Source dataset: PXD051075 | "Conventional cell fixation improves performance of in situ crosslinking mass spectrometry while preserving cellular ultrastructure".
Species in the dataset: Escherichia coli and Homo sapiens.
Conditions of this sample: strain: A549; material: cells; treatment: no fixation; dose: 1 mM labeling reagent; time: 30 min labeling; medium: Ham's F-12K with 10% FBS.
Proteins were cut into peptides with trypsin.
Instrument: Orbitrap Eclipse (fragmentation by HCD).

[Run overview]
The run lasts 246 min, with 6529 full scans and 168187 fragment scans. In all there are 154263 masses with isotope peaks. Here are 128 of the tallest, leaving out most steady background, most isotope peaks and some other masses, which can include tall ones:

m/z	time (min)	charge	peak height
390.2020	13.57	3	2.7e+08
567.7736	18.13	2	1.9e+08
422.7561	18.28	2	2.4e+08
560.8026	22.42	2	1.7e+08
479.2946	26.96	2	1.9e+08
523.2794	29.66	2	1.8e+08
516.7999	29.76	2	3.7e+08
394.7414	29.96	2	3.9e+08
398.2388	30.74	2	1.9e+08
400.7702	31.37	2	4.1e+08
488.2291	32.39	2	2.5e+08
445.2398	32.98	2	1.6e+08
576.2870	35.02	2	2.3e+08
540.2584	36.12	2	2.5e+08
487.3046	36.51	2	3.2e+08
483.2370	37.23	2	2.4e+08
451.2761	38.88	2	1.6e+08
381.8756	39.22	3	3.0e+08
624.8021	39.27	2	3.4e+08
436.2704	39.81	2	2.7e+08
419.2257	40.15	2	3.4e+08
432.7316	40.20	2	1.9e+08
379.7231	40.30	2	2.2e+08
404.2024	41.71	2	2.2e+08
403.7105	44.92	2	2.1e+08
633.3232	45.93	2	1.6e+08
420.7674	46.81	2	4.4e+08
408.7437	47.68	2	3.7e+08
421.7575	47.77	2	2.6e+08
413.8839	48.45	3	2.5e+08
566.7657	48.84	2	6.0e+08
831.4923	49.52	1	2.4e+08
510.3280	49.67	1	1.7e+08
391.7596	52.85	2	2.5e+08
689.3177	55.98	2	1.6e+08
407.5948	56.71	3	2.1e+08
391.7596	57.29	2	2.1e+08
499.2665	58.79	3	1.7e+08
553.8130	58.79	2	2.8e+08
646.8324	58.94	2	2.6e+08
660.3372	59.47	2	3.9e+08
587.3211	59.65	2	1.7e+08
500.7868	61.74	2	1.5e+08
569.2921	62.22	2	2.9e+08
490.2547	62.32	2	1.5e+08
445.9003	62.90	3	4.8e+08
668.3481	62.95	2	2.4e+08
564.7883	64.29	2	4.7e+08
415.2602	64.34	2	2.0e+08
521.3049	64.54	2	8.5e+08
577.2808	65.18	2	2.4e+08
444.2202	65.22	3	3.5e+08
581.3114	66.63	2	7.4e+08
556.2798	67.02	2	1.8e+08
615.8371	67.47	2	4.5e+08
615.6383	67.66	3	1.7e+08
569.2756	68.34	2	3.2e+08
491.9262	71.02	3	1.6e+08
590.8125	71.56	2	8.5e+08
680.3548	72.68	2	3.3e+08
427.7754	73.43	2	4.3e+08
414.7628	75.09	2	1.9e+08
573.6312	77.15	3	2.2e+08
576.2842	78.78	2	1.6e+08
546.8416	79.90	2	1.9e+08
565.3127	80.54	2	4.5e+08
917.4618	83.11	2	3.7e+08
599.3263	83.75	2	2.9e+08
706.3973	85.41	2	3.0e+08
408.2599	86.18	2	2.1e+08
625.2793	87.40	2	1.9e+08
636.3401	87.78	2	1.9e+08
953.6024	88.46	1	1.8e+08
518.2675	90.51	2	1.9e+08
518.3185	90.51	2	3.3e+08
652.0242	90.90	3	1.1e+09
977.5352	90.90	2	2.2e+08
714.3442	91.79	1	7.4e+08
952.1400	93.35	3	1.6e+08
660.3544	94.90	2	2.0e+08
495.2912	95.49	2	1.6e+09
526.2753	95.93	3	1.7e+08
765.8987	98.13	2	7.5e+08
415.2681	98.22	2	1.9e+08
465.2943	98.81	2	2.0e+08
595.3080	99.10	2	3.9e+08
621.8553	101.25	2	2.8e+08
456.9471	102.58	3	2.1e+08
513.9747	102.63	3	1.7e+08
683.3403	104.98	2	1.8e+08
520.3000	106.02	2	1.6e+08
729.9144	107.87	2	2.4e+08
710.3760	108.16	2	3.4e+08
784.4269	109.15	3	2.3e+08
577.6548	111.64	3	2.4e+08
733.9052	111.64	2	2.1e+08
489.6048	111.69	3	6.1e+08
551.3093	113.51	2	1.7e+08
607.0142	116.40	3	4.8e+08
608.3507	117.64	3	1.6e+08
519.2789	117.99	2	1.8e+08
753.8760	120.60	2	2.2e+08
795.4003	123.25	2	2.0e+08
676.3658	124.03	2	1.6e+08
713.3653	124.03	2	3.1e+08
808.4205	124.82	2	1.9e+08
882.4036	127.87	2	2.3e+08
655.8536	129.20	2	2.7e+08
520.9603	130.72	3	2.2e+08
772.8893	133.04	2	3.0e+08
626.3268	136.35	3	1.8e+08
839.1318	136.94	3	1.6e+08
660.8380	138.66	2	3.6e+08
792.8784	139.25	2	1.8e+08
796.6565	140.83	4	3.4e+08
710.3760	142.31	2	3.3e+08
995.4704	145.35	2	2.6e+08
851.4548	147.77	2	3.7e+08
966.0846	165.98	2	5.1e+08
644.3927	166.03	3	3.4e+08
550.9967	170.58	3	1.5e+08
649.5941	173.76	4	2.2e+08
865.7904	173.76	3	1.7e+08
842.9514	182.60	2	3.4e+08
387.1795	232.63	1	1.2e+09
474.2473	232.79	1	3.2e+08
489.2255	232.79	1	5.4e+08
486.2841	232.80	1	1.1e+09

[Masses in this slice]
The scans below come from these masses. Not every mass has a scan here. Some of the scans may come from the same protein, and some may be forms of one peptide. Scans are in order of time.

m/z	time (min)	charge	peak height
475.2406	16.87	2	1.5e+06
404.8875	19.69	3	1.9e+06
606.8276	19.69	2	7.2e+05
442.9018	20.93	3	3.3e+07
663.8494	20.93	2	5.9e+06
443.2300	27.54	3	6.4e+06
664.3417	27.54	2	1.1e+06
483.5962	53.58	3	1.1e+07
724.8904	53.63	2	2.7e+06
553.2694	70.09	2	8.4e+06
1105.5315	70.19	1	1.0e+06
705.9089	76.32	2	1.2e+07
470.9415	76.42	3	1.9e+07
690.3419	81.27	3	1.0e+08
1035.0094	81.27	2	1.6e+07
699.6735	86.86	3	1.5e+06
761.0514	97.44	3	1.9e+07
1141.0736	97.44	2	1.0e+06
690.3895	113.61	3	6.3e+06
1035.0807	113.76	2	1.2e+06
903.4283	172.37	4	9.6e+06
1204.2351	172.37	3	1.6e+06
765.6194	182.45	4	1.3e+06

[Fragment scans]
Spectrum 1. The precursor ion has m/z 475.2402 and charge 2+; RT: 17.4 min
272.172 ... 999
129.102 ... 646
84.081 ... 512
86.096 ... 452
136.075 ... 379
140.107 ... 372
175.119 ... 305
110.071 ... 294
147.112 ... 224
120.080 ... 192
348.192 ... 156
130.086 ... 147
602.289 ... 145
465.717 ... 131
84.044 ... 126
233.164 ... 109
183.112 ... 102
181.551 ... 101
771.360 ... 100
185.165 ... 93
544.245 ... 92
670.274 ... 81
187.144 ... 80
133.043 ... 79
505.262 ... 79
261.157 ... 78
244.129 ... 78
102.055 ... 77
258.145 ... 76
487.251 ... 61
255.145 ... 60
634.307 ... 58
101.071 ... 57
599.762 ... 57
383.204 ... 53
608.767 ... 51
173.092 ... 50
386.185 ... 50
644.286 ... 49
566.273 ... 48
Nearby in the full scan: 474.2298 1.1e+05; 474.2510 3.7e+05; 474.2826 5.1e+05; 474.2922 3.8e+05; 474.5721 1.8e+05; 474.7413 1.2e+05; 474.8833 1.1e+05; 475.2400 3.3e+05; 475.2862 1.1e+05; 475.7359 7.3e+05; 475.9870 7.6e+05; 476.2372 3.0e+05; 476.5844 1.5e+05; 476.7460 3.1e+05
Putative peptide: YK(+56.03)SQDPR
Est. probability: 0.90
Protein: Transketolase (TKT, P29401)
Ion assignments: 175.119 -> y1, 272.172 -> y2, 602.289 -> y5, 348.192 -> b2, 255.145 -> y2-NH3, 84.044 -> imm. Q-NH3, 101.071 -> imm. Q, 136.075 -> imm. Y

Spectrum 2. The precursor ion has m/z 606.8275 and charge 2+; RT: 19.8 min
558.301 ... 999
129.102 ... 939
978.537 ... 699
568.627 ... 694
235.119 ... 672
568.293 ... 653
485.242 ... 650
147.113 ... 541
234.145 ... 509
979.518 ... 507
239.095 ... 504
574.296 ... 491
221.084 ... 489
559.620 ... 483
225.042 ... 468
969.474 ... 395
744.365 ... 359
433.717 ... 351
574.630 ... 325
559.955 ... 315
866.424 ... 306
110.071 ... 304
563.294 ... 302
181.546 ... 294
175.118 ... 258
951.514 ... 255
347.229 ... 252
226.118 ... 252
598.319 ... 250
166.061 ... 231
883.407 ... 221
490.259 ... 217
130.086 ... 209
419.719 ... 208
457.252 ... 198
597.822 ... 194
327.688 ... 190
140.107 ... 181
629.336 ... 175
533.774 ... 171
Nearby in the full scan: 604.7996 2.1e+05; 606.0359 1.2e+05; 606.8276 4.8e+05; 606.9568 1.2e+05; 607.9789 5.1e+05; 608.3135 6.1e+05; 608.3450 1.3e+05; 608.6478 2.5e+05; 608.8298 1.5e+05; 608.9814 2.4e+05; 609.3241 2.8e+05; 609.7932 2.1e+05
Putative peptide: PHNDRFVLSK
Est. probability: 0.99
Protein: Transketolase (TKT, P29401)
Ion assignments: 147.113 -> y1, 234.145 -> y2, 347.229 -> y3, 978.537 -> y8, 558.301 -> y9++, 235.119 -> b2, 866.424 -> b7, 433.717 -> b7++, 979.518 -> b8, 490.259 -> b8++, 533.774 -> b9++, 129.102 -> y1-H2O, 130.086 -> y1-NH3, 951.514 -> a8, 597.822 -> p-H2O++, 598.319 -> p-NH3++, 110.071 -> imm. H

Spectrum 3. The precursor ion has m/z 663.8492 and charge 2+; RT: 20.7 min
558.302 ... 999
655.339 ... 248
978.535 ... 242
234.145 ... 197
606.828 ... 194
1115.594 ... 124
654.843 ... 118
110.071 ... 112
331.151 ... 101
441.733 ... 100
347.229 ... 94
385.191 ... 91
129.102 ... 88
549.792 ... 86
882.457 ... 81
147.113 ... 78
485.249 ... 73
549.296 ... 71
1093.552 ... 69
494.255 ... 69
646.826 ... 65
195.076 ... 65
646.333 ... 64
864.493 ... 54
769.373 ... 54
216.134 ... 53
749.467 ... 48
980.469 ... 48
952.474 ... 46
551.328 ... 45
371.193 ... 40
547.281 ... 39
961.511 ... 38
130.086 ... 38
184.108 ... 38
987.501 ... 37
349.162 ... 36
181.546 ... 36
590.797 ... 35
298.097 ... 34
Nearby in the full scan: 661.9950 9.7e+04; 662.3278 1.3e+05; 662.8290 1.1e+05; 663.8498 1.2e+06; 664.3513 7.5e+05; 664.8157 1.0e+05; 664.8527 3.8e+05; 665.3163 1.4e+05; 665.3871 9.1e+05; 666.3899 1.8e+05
Relative to scan 2, the neutral mass is about 114.04 Da heavier. Recurring here: that scan's y1, y2, y3, y8 and y9++. Moved by the same mass, divided by the ion's charge: that scan's b2 to 349.162 (b3 here), b7 to 980.469 (b8 here), b8 to 1093.552 (b9 here), b8++ to 547.281 (b9++ here), b9++ to 590.797 (b10++ here).
Putative peptide: NPHNDRFVLSK
Est. probability: 0.99
Protein: Transketolase (TKT, P29401)
Ion assignments: 147.113 -> y1, 234.145 -> y2, 347.229 -> y3, 749.467 -> y6, 864.493 -> y7, 978.535 -> y8, 1115.594 -> y9, 558.302 -> y9++, 606.828 -> y10++, 349.162 -> b3, 980.469 -> b8, 1093.552 -> b9, 547.281 -> b9++, 590.797 -> b10++, 129.102 -> y1-H2O, 130.086 -> y1-NH3, 216.134 -> y2-H2O, 961.511 -> y8-NH3, 549.296 -> y9-H2O++, 549.792 -> y9-NH3++, 195.076 -> b2-NH3, 331.151 -> b3-H2O, 184.108 -> a2, 952.474 -> a8, 654.843 -> p-H2O++, 655.339 -> p-NH3++, 110.071 -> imm. H

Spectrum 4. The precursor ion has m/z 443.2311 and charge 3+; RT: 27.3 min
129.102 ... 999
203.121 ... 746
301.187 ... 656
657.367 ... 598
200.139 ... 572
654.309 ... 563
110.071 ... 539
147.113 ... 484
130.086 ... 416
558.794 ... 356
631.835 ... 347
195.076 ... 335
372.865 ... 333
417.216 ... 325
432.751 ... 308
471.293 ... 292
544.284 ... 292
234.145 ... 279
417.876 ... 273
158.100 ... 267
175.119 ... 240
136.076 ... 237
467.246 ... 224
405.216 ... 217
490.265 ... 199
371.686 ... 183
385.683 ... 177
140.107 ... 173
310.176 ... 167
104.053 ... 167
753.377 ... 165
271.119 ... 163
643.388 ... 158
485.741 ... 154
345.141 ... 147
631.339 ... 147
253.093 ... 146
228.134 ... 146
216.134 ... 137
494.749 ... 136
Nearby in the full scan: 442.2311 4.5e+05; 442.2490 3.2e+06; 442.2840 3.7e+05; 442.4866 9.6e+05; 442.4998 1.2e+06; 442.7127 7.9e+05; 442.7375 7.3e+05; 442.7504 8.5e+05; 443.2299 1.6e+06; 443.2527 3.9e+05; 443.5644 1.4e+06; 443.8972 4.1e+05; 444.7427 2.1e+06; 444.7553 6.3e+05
Against scan 3, the neutral mass is about 0.99 Da heavier. Recurring here: scan 3's y1 and y2. Moved by the same mass, divided by the ion's charge: that scan's y9++ to 558.794.
Putative peptide: NPHN(+0.98)DRFVLSK
Est. probability: 0.95
Protein: Transketolase (TKT, P29401)
Ion assignments: 147.113 -> y1, 234.145 -> y2, 432.751 -> y7++, 490.265 -> y8++, 558.794 -> y9++, 372.865 -> y9+++, 405.216 -> y10+++, 129.102 -> y1-H2O, 130.086 -> y1-NH3, 216.134 -> y2-H2O, 195.076 -> b2-NH3, 110.071 -> imm. H

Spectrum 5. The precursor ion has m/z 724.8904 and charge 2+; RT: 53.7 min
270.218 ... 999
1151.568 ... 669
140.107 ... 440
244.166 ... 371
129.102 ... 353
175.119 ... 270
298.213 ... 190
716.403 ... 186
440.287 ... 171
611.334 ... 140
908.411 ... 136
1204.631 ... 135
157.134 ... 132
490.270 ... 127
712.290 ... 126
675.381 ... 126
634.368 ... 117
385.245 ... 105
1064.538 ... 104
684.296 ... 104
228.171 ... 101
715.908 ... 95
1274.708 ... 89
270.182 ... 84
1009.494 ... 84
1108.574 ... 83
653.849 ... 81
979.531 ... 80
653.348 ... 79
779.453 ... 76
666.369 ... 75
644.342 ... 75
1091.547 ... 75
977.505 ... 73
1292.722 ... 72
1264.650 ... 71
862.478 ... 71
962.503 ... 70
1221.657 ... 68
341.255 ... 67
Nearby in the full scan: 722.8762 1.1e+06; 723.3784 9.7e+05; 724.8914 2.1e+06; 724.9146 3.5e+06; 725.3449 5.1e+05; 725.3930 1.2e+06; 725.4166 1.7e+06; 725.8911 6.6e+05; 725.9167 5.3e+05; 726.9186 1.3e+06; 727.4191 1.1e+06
Putative peptide: K(+56.03)ISSDLDGHPVPK
Est. probability: 0.90
Protein: Transketolase (TKT, P29401)
Ion assignments: 244.166 -> y2, 440.287 -> y4, 634.368 -> y6, 862.478 -> y8, 977.505 -> y9, 1064.538 -> y10, 1151.568 -> y11, 1264.650 -> y12, 298.213 -> b2, 385.245 -> b3, 1009.494 -> b9, 129.102 -> y1-H2O, 157.134 -> a1, 270.218 -> a2

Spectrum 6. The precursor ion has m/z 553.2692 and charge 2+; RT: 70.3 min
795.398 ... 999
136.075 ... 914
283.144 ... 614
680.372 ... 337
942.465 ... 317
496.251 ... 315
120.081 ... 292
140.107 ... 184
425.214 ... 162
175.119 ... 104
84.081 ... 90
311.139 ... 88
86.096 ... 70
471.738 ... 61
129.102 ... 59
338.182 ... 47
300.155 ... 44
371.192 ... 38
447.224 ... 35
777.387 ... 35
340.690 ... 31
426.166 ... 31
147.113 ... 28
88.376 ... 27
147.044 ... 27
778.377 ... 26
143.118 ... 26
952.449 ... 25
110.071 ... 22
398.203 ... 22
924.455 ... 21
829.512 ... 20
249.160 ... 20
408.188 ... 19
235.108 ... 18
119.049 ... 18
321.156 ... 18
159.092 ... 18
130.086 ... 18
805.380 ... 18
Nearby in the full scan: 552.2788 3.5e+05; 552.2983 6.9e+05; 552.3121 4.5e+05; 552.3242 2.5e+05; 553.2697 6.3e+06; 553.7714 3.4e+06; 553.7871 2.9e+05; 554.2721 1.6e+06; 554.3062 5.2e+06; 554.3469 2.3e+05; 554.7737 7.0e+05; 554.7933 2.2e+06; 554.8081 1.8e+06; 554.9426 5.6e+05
Putative peptide: YFDK(+56.03)ASYR
Est. probability: 0.90
Protein: Transketolase (TKT, P29401)
Ion assignments: 175.119 -> y1, 338.182 -> y2, 425.214 -> y3, 496.251 -> y4, 680.372 -> y5, 340.690 -> y5++, 795.398 -> y6, 398.203 -> y6++, 942.465 -> y7, 471.738 -> y7++, 311.139 -> b2, 426.166 -> b3, 321.156 -> y2-NH3, 408.188 -> y3-NH3, 777.387 -> y6-H2O, 778.377 -> y6-NH3, 924.455 -> y7-H2O, 283.144 -> a2, 300.155 -> int. DK(+56.03), 371.192 -> int. DK(+56.03)A, 447.224 -> int. FDK(+56.03), 120.081 -> imm. F, 136.075 -> imm. Y

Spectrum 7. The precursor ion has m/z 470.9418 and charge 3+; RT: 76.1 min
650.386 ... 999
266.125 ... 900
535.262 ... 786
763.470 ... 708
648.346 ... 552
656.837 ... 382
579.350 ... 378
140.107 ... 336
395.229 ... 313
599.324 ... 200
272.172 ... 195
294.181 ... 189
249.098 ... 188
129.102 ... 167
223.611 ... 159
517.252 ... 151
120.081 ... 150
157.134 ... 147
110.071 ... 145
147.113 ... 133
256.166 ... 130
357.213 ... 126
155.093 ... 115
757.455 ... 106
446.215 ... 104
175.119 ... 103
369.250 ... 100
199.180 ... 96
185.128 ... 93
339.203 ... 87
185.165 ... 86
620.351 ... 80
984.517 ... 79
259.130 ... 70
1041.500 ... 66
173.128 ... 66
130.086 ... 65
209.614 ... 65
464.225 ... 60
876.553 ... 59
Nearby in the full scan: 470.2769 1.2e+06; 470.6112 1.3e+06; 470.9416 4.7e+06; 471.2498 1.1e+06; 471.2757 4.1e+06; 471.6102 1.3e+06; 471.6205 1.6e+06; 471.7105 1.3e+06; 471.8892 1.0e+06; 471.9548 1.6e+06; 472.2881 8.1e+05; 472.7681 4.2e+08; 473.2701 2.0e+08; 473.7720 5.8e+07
Putative peptide: HQPTAIIAK(+56.03)TFK
Est. probability: 0.90
Protein: Transketolase (TKT, P29401)
Ion assignments: 147.113 -> y1, 294.181 -> y2, 395.229 -> y3, 579.350 -> y4, 650.386 -> y5, 763.470 -> y6, 876.553 -> y7, 266.125 -> b2, 464.225 -> b4, 535.262 -> b5, 648.346 -> b6, 129.102 -> y1-H2O, 130.086 -> y1-NH3, 249.098 -> b2-NH3, 446.215 -> b4-H2O, 223.611 -> b4-H2O++, 517.252 -> b5-H2O, 259.130 -> b5-H2O++, 620.351 -> a6, 157.134 -> int. AI-CO, 185.128 -> int. AI, 256.166 -> int. AK(+56.03), 339.203 -> int. AK(+56.03)T-H2O, 357.213 -> int. AK(+56.03)T, 369.250 -> int. IAK(+56.03), 110.071 -> imm. H, 120.081 -> imm. F

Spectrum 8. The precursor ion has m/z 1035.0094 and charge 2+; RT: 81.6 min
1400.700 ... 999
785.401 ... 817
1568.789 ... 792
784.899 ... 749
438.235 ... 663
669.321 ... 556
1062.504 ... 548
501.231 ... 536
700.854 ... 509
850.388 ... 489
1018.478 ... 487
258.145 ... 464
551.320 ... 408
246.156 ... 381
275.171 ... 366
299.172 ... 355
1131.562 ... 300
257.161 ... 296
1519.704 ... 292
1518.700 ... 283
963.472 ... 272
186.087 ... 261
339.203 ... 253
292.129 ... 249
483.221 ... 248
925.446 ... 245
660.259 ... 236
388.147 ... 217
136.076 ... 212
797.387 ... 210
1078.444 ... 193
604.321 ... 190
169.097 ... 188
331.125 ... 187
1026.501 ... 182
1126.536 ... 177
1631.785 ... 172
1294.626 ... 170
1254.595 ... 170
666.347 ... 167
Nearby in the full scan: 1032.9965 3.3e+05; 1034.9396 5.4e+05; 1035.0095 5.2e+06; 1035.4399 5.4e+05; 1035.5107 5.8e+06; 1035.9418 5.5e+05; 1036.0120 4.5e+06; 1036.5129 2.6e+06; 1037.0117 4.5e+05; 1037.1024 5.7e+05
Putative peptide: LGQSDPAPLQHQMDIYQK
Est. probability: 0.99
Protein: Transketolase (TKT, P29401)
Ion assignments: 275.171 -> y2, 438.235 -> y3, 551.320 -> y4, 666.347 -> y5, 797.387 -> y6, 925.446 -> y7, 1062.504 -> y8, 1400.700 -> y11, 700.854 -> y11++, 1568.789 -> y13, 784.899 -> y13++, 299.172 -> b3, 501.231 -> b5, 669.321 -> b7, 1518.700 -> b14, 1631.785 -> b15, 257.161 -> y2-H2O, 258.145 -> y2-NH3, 483.221 -> b5-H2O, 1026.501 -> p-NH3++, 169.097 -> int. PA, 186.087 -> int. GQ, 292.129 -> int. YQ, 331.125 -> int. QSD, 339.203 -> int. PLQ, 388.147 -> int. GQSD, 604.321 -> int. PLQHQ, 136.076 -> imm. Y, 785.401 -> y13++ M+1, 1519.704 -> b14 M+1

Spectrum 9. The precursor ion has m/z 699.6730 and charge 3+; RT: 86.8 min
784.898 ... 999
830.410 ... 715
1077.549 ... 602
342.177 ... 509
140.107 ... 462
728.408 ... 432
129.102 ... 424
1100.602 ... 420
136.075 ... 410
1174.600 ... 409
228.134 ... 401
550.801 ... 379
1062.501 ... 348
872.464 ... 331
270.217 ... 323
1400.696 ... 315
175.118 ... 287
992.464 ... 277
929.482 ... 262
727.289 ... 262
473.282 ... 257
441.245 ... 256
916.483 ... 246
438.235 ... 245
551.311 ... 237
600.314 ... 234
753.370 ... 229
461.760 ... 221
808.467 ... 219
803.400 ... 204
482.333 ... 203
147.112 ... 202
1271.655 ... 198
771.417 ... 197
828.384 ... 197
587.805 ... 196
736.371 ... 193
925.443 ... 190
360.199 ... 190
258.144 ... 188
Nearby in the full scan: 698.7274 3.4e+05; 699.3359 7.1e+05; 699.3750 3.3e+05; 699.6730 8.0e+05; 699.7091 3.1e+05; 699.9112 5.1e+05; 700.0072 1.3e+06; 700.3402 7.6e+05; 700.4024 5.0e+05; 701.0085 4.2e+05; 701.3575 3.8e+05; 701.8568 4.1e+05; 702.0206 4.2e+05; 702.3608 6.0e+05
Against scan 8, the neutral mass is about 27.99 Da heavier. The peaks in common include that scan's y3, y7, y8, y11 and y13++.
Putative peptide: LGQS(+27.99)DPAPLQHQMDIYQK
Est. probability: 0.70
Alternative assignments: (+27.99)-LGQSDPAPLQHQMDIYQK (0.15)
The peaks do not settle the modification site.
Protein: Transketolase (TKT, P29401)
Ion assignments for the leading candidate: 147.112 -> y1, 438.235 -> y3, 925.443 -> y7, 1062.501 -> y8, 1400.696 -> y11, 736.371 -> y12++, 784.898 -> y13++, 992.464 -> y17++, 129.102 -> y1-H2O, 258.144 -> y2-NH3, 136.075 -> imm. Y

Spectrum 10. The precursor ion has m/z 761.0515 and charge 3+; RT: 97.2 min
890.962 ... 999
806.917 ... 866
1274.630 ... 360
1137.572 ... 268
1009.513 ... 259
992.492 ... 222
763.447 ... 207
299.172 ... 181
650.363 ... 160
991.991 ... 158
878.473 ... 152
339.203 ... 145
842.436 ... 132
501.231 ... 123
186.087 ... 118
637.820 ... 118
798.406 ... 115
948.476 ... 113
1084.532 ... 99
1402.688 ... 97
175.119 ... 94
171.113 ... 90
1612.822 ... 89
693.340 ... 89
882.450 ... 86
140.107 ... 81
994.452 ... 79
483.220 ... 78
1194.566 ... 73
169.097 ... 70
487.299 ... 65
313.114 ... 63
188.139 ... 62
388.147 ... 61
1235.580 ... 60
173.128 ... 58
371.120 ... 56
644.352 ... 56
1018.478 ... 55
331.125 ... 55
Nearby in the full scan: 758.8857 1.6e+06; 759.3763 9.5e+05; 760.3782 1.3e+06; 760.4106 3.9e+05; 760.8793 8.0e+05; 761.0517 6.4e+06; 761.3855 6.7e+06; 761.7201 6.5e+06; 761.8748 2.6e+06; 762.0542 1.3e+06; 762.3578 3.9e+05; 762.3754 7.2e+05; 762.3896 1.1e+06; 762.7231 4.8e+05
Relative to scan 8, the neutral mass is about 212.13 Da heavier. Shared peaks include scan 8's b3 and b5. Shifted by that mass: that scan's y2 to 487.299 (y3 here), y3 to 650.363 (y4 here), y4 to 763.447 (y5 here), y5 to 878.473 (y6 here), y6 to 1009.513 (y7 here).
Putative peptide: LGQSDPAPLQHQMDIYQK(+56.03)R
Est. probability: 0.85
Protein: Transketolase (TKT, P29401)
Ion assignments: 175.119 -> y1, 487.299 -> y3, 650.363 -> y4, 763.447 -> y5, 878.473 -> y6, 1009.513 -> y7, 1137.572 -> y8, 1274.630 -> y9, 637.820 -> y9++, 1402.688 -> y10, 1612.822 -> y12, 806.917 -> y12++, 842.436 -> y13++, 890.962 -> y14++, 948.476 -> y15++, 991.991 -> y16++, 1084.532 -> y18++, 171.113 -> b2, 299.172 -> b3, 501.231 -> b5, 992.492 -> y7-NH3, 798.406 -> y12-NH3++, 882.450 -> y14-NH3++, 483.220 -> b5-H2O, 693.340 -> b13-H2O++, 169.097 -> int. PA, 186.087 -> int. GQ, 313.114 -> int. QSD-H2O, 331.125 -> int. QSD, 339.203 -> int. PLQ, 388.147 -> int. GQSD, 644.352 -> int. PAPLQH

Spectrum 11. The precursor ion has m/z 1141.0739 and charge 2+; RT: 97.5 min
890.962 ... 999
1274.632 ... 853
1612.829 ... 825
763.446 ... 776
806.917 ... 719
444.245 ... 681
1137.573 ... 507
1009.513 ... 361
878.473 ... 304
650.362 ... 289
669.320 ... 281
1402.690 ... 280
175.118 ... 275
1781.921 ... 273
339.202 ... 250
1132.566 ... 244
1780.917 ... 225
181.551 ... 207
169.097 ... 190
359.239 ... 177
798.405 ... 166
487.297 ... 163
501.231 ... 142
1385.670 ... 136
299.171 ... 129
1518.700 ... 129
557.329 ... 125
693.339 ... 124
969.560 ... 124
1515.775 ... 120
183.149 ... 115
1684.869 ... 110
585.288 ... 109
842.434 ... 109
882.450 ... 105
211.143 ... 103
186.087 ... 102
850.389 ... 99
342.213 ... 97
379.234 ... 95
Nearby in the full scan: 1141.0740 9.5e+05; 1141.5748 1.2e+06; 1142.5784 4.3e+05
Same neutral mass as scan 10, at another charge and at about the same time. Recurring here: that scan's y7, y8, y9, y10, y12, y12++, y13++ and y14++.
Putative peptide: LGQSDPAPLQHQMDIYQK(+56.03)R
Est. probability: 0.90
Protein: Transketolase (TKT, P29401)
Ion assignments: 175.118 -> y1, 359.239 -> y2, 487.297 -> y3, 650.362 -> y4, 763.446 -> y5, 878.473 -> y6, 1009.513 -> y7, 1137.573 -> y8, 1274.632 -> y9, 1402.690 -> y10, 1515.775 -> y11, 1612.829 -> y12, 806.917 -> y12++, 842.434 -> y13++, 1780.917 -> y14, 890.962 -> y14++, 299.171 -> b3, 501.231 -> b5, 669.320 -> b7, 1518.700 -> b14, 342.213 -> y2-NH3, 798.405 -> y12-NH3++, 882.450 -> y14-NH3++, 1385.670 -> b13-H2O, 693.339 -> b13-H2O++, 1132.566 -> p-NH3++, 169.097 -> int. PA, 183.149 -> int. PL-CO, 186.087 -> int. GQ, 211.143 -> int. PL, 339.202 -> int. PLQ, 379.234 -> int. PAPL, 1781.921 -> y14 M+1

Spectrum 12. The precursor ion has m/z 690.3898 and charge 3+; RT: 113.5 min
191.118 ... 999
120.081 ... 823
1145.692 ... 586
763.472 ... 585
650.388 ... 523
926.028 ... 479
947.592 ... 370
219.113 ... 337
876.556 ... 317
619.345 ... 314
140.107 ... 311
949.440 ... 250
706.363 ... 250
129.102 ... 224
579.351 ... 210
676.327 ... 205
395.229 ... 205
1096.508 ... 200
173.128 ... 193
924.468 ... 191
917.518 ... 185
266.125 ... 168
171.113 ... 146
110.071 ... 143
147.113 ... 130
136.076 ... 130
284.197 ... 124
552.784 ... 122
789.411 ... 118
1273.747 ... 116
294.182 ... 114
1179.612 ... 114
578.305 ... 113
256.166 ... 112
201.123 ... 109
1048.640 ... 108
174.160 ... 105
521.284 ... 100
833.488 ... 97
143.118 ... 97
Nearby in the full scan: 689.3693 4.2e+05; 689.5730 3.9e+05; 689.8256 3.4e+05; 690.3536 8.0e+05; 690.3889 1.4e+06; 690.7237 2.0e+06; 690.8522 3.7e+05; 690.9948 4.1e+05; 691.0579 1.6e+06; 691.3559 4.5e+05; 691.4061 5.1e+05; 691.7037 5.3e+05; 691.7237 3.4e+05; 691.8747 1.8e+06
Compared with scan 7, the neutral mass is about 658.34 Da heavier. Recurring here: that scan's y1, y2, y3, y4, y5, y6 and y7. Shifted by that mass: scan 7's b2 to 924.468 (b8 here).
Putative peptide: AFGQAK(+56.03)HQPTAIIAK(+56.03)TFK
Est. probability: 0.90
Protein: Transketolase (TKT, P29401)
Ion assignments: 147.113 -> y1, 294.182 -> y2, 395.229 -> y3, 579.351 -> y4, 650.388 -> y5, 763.472 -> y6, 876.556 -> y7, 947.592 -> y8, 1048.640 -> y9, 1145.692 -> y10, 1273.747 -> y11, 833.488 -> y14++, 926.028 -> y16++, 219.113 -> b2, 924.468 -> b8, 129.102 -> y1-H2O, 917.518 -> y16-NH3++, 552.784 -> b10-H2O++, 191.118 -> a2, 256.166 -> int. AK(+56.03), 266.125 -> int. HQ, 521.284 -> int. QAK(+56.03)H, 110.071 -> imm. H, 120.081 -> imm. F

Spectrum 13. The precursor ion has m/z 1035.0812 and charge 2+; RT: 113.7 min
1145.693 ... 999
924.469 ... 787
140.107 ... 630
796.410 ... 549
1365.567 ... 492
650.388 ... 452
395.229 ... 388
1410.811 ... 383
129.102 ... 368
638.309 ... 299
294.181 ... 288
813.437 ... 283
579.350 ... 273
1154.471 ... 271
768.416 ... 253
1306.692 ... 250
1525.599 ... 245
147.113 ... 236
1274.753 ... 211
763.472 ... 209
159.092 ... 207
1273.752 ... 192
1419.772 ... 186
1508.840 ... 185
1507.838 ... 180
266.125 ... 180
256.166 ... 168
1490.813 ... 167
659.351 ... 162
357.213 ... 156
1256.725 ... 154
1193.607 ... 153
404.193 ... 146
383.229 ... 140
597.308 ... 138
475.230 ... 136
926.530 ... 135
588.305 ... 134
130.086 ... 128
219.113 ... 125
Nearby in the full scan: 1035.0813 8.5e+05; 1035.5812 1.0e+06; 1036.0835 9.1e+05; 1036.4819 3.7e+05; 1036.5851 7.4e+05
Same neutral mass as scan 12, at another charge and at about the same time. The peaks in common include scan 12's y1, y2, y3, y4, y5, y6, y10 and y11.
Putative peptide: AFGQAK(+56.03)HQPTAIIAK(+56.03)TFK
Est. probability: 0.90
Protein: Transketolase (TKT, P29401)
Ion assignments: 147.113 -> y1, 294.181 -> y2, 395.229 -> y3, 579.350 -> y4, 650.388 -> y5, 763.472 -> y6, 1145.693 -> y10, 1273.752 -> y11, 1410.811 -> y12, 219.113 -> b2, 404.193 -> b4, 475.230 -> b5, 659.351 -> b6, 796.410 -> b7, 924.469 -> b8, 1193.607 -> b11, 597.308 -> b11++, 1306.692 -> b12, 1419.772 -> b13, 1490.813 -> b14, 129.102 -> y1-H2O, 130.086 -> y1-NH3, 1256.725 -> y11-NH3, 588.305 -> b11-H2O++, 768.416 -> a7, 256.166 -> int. AK(+56.03), 266.125 -> int. HQ, 357.213 -> int. AK(+56.03)T, 383.229 -> int. PTAI, 1274.753 -> y11 M+1

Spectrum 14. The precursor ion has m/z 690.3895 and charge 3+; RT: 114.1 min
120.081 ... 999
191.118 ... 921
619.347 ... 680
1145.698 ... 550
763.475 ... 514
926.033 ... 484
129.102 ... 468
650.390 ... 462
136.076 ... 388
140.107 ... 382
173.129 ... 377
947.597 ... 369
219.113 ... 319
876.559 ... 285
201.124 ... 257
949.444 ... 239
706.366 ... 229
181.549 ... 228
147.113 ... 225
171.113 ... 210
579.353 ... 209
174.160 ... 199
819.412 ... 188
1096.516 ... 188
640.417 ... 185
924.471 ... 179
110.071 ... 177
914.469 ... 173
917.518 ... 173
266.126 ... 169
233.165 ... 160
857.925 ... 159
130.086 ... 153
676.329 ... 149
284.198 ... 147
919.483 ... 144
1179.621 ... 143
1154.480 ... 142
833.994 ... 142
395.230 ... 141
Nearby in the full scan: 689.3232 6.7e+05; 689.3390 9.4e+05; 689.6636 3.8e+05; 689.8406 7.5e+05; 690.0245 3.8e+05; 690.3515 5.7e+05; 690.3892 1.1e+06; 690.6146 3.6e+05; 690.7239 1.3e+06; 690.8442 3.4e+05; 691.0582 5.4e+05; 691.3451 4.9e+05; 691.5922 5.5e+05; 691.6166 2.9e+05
The same precursor as scan 12. Shared peaks include scan 12's y3, y4, y5, y6, y7, y8, y10 and y16++.
Putative peptide: AFGQAK(+56.03)HQPTAIIAK(+56.03)TFK
Est. probability: 0.80
Protein: Transketolase (TKT, P29401), if the peptide is right
Ion assignments: 147.113 -> y1, 395.230 -> y3, 579.353 -> y4, 650.390 -> y5, 763.475 -> y6, 876.559 -> y7, 947.597 -> y8, 1145.698 -> y10, 926.033 -> y16++, 219.113 -> b2, 924.471 -> b8, 129.102 -> y1-H2O, 130.086 -> y1-NH3, 917.518 -> y16-NH3++, 191.118 -> a2, 266.126 -> int. HQ, 110.071 -> imm. H, 120.081 -> imm. F

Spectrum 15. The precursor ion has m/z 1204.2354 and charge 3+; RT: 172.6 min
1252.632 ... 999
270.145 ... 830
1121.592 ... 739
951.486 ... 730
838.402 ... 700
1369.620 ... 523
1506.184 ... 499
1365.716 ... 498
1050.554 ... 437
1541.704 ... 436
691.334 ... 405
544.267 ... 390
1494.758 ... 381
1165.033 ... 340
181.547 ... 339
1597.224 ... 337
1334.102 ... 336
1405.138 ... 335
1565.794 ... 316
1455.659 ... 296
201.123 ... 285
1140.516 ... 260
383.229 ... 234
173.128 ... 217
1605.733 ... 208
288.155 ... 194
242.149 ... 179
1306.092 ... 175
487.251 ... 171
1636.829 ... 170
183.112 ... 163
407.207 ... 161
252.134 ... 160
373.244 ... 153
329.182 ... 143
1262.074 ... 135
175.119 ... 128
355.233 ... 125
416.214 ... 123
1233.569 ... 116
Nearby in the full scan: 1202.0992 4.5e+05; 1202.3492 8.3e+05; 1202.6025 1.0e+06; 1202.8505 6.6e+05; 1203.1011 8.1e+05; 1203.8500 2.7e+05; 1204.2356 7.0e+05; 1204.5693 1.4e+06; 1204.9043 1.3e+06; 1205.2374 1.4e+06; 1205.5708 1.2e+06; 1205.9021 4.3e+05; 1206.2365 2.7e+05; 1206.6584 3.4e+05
Putative peptide: ISSIQATTAAGSGHPTSC(+57.02)C(+57.02)SAAEIMAVLFFHTMR
Est. probability: 0.99
Protein: Transketolase (TKT, P29401)
Ion assignments: 175.119 -> y1, 407.207 -> y3, 544.267 -> y4, 691.334 -> y5, 838.402 -> y6, 951.486 -> y7, 1050.554 -> y8, 1121.592 -> y9, 1252.632 -> y10, 1365.716 -> y11, 1494.758 -> y12, 1565.794 -> y13, 1636.829 -> y14, 1165.033 -> y20++, 1233.569 -> y21++, 1262.074 -> y22++, 1334.102 -> y24++, 1369.620 -> y25++, 1405.138 -> y26++, 1455.659 -> y27++, 1506.184 -> y28++, 1541.704 -> y29++, 1605.733 -> y30++, 201.123 -> b2, 288.155 -> b3, 1597.224 -> y30-NH3++, 183.112 -> b2-H2O, 270.145 -> b3-H2O, 383.229 -> b4-H2O, 173.128 -> a2, 242.149 -> int. IQ, 329.182 -> int. SIQ, 416.214 -> int. SSIQ

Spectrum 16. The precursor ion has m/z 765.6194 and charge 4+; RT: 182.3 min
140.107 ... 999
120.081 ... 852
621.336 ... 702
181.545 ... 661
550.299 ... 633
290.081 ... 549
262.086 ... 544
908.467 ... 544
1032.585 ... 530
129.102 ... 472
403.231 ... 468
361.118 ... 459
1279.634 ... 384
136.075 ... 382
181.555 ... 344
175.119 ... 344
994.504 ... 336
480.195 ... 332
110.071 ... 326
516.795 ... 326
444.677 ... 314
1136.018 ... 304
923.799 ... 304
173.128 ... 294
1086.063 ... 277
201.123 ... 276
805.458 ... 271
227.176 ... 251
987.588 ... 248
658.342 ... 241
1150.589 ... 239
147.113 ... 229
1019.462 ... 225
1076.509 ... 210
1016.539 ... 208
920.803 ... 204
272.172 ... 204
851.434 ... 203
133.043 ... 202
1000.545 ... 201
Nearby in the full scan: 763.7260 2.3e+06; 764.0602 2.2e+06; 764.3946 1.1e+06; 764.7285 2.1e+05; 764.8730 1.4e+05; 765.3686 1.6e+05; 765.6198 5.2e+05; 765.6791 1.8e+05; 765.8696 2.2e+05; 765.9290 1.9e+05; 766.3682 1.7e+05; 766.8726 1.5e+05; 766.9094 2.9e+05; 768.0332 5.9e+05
Putative peptide: C(+57.02)EAFGWHAIIVDGHSVEELC(+57.02)KAFGQAK
Est. probability: 0.90
Protein: Transketolase (TKT, P29401)
Ion assignments: 147.113 -> y1, 403.231 -> y4, 550.299 -> y5, 621.336 -> y6, 994.504 -> y18++, 851.434 -> y23+++, 290.081 -> b2, 361.118 -> b3, 444.677 -> b7++, 480.195 -> b8++, 1019.462 -> b18++, 129.102 -> y1-H2O, 201.123 -> y2-NH3, 133.043 -> a1, 262.086 -> a2, 227.176 -> int. II, 110.071 -> imm. H, 120.081 -> imm. F

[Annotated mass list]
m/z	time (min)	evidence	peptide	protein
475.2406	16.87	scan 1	YK(+56.03)SQDPR	TKT
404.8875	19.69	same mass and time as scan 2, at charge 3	PHNDRFVLSK	TKT
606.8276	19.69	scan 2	PHNDRFVLSK	TKT
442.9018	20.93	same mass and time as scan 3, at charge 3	NPHNDRFVLSK	TKT
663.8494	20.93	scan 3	NPHNDRFVLSK	TKT
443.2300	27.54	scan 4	NPHN(+0.98)DRFVLSK	TKT
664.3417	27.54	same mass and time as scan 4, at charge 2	NPHN(+0.98)DRFVLSK	TKT
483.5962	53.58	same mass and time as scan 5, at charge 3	K(+56.03)ISSDLDGHPVPK	TKT
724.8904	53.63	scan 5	K(+56.03)ISSDLDGHPVPK	TKT
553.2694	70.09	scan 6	YFDK(+56.03)ASYR	TKT
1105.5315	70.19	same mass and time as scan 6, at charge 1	YFDK(+56.03)ASYR	TKT
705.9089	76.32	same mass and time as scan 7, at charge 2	HQPTAIIAK(+56.03)TFK	TKT
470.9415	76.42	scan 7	HQPTAIIAK(+56.03)TFK	TKT
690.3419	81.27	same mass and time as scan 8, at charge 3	LGQSDPAPLQHQMDIYQK	TKT
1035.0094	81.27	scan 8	LGQSDPAPLQHQMDIYQK	TKT
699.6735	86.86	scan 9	LGQS(+27.99)DPAPLQHQMDIYQK (site uncertain)	TKT
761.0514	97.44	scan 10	LGQSDPAPLQHQMDIYQK(+56.03)R	TKT
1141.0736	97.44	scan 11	LGQSDPAPLQHQMDIYQK(+56.03)R	TKT
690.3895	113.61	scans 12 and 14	AFGQAK(+56.03)HQPTAIIAK(+56.03)TFK	TKT
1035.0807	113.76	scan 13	AFGQAK(+56.03)HQPTAIIAK(+56.03)TFK	TKT
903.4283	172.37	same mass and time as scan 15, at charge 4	ISSIQATTAAGSGHPTSC(+57.02)C(+57.02)SAAEIMAVLFFHTMR	TKT
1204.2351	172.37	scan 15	ISSIQATTAAGSGHPTSC(+57.02)C(+57.02)SAAEIMAVLFFHTMR	TKT
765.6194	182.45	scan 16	C(+57.02)EAFGWHAIIVDGHSVEELC(+57.02)KAFGQAK	TKT

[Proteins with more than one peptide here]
- Scans 1, 2, 3, 4, 5, 6, 7, 8, 9, 10, 11, 12, 13, 15 and 16: 11 peptides of Transketolase (TKT, P29401). These scans cover residues 24-75, 102-114, 141-148 and 187-244 of its 623 residues. Scan 14 may belong here too.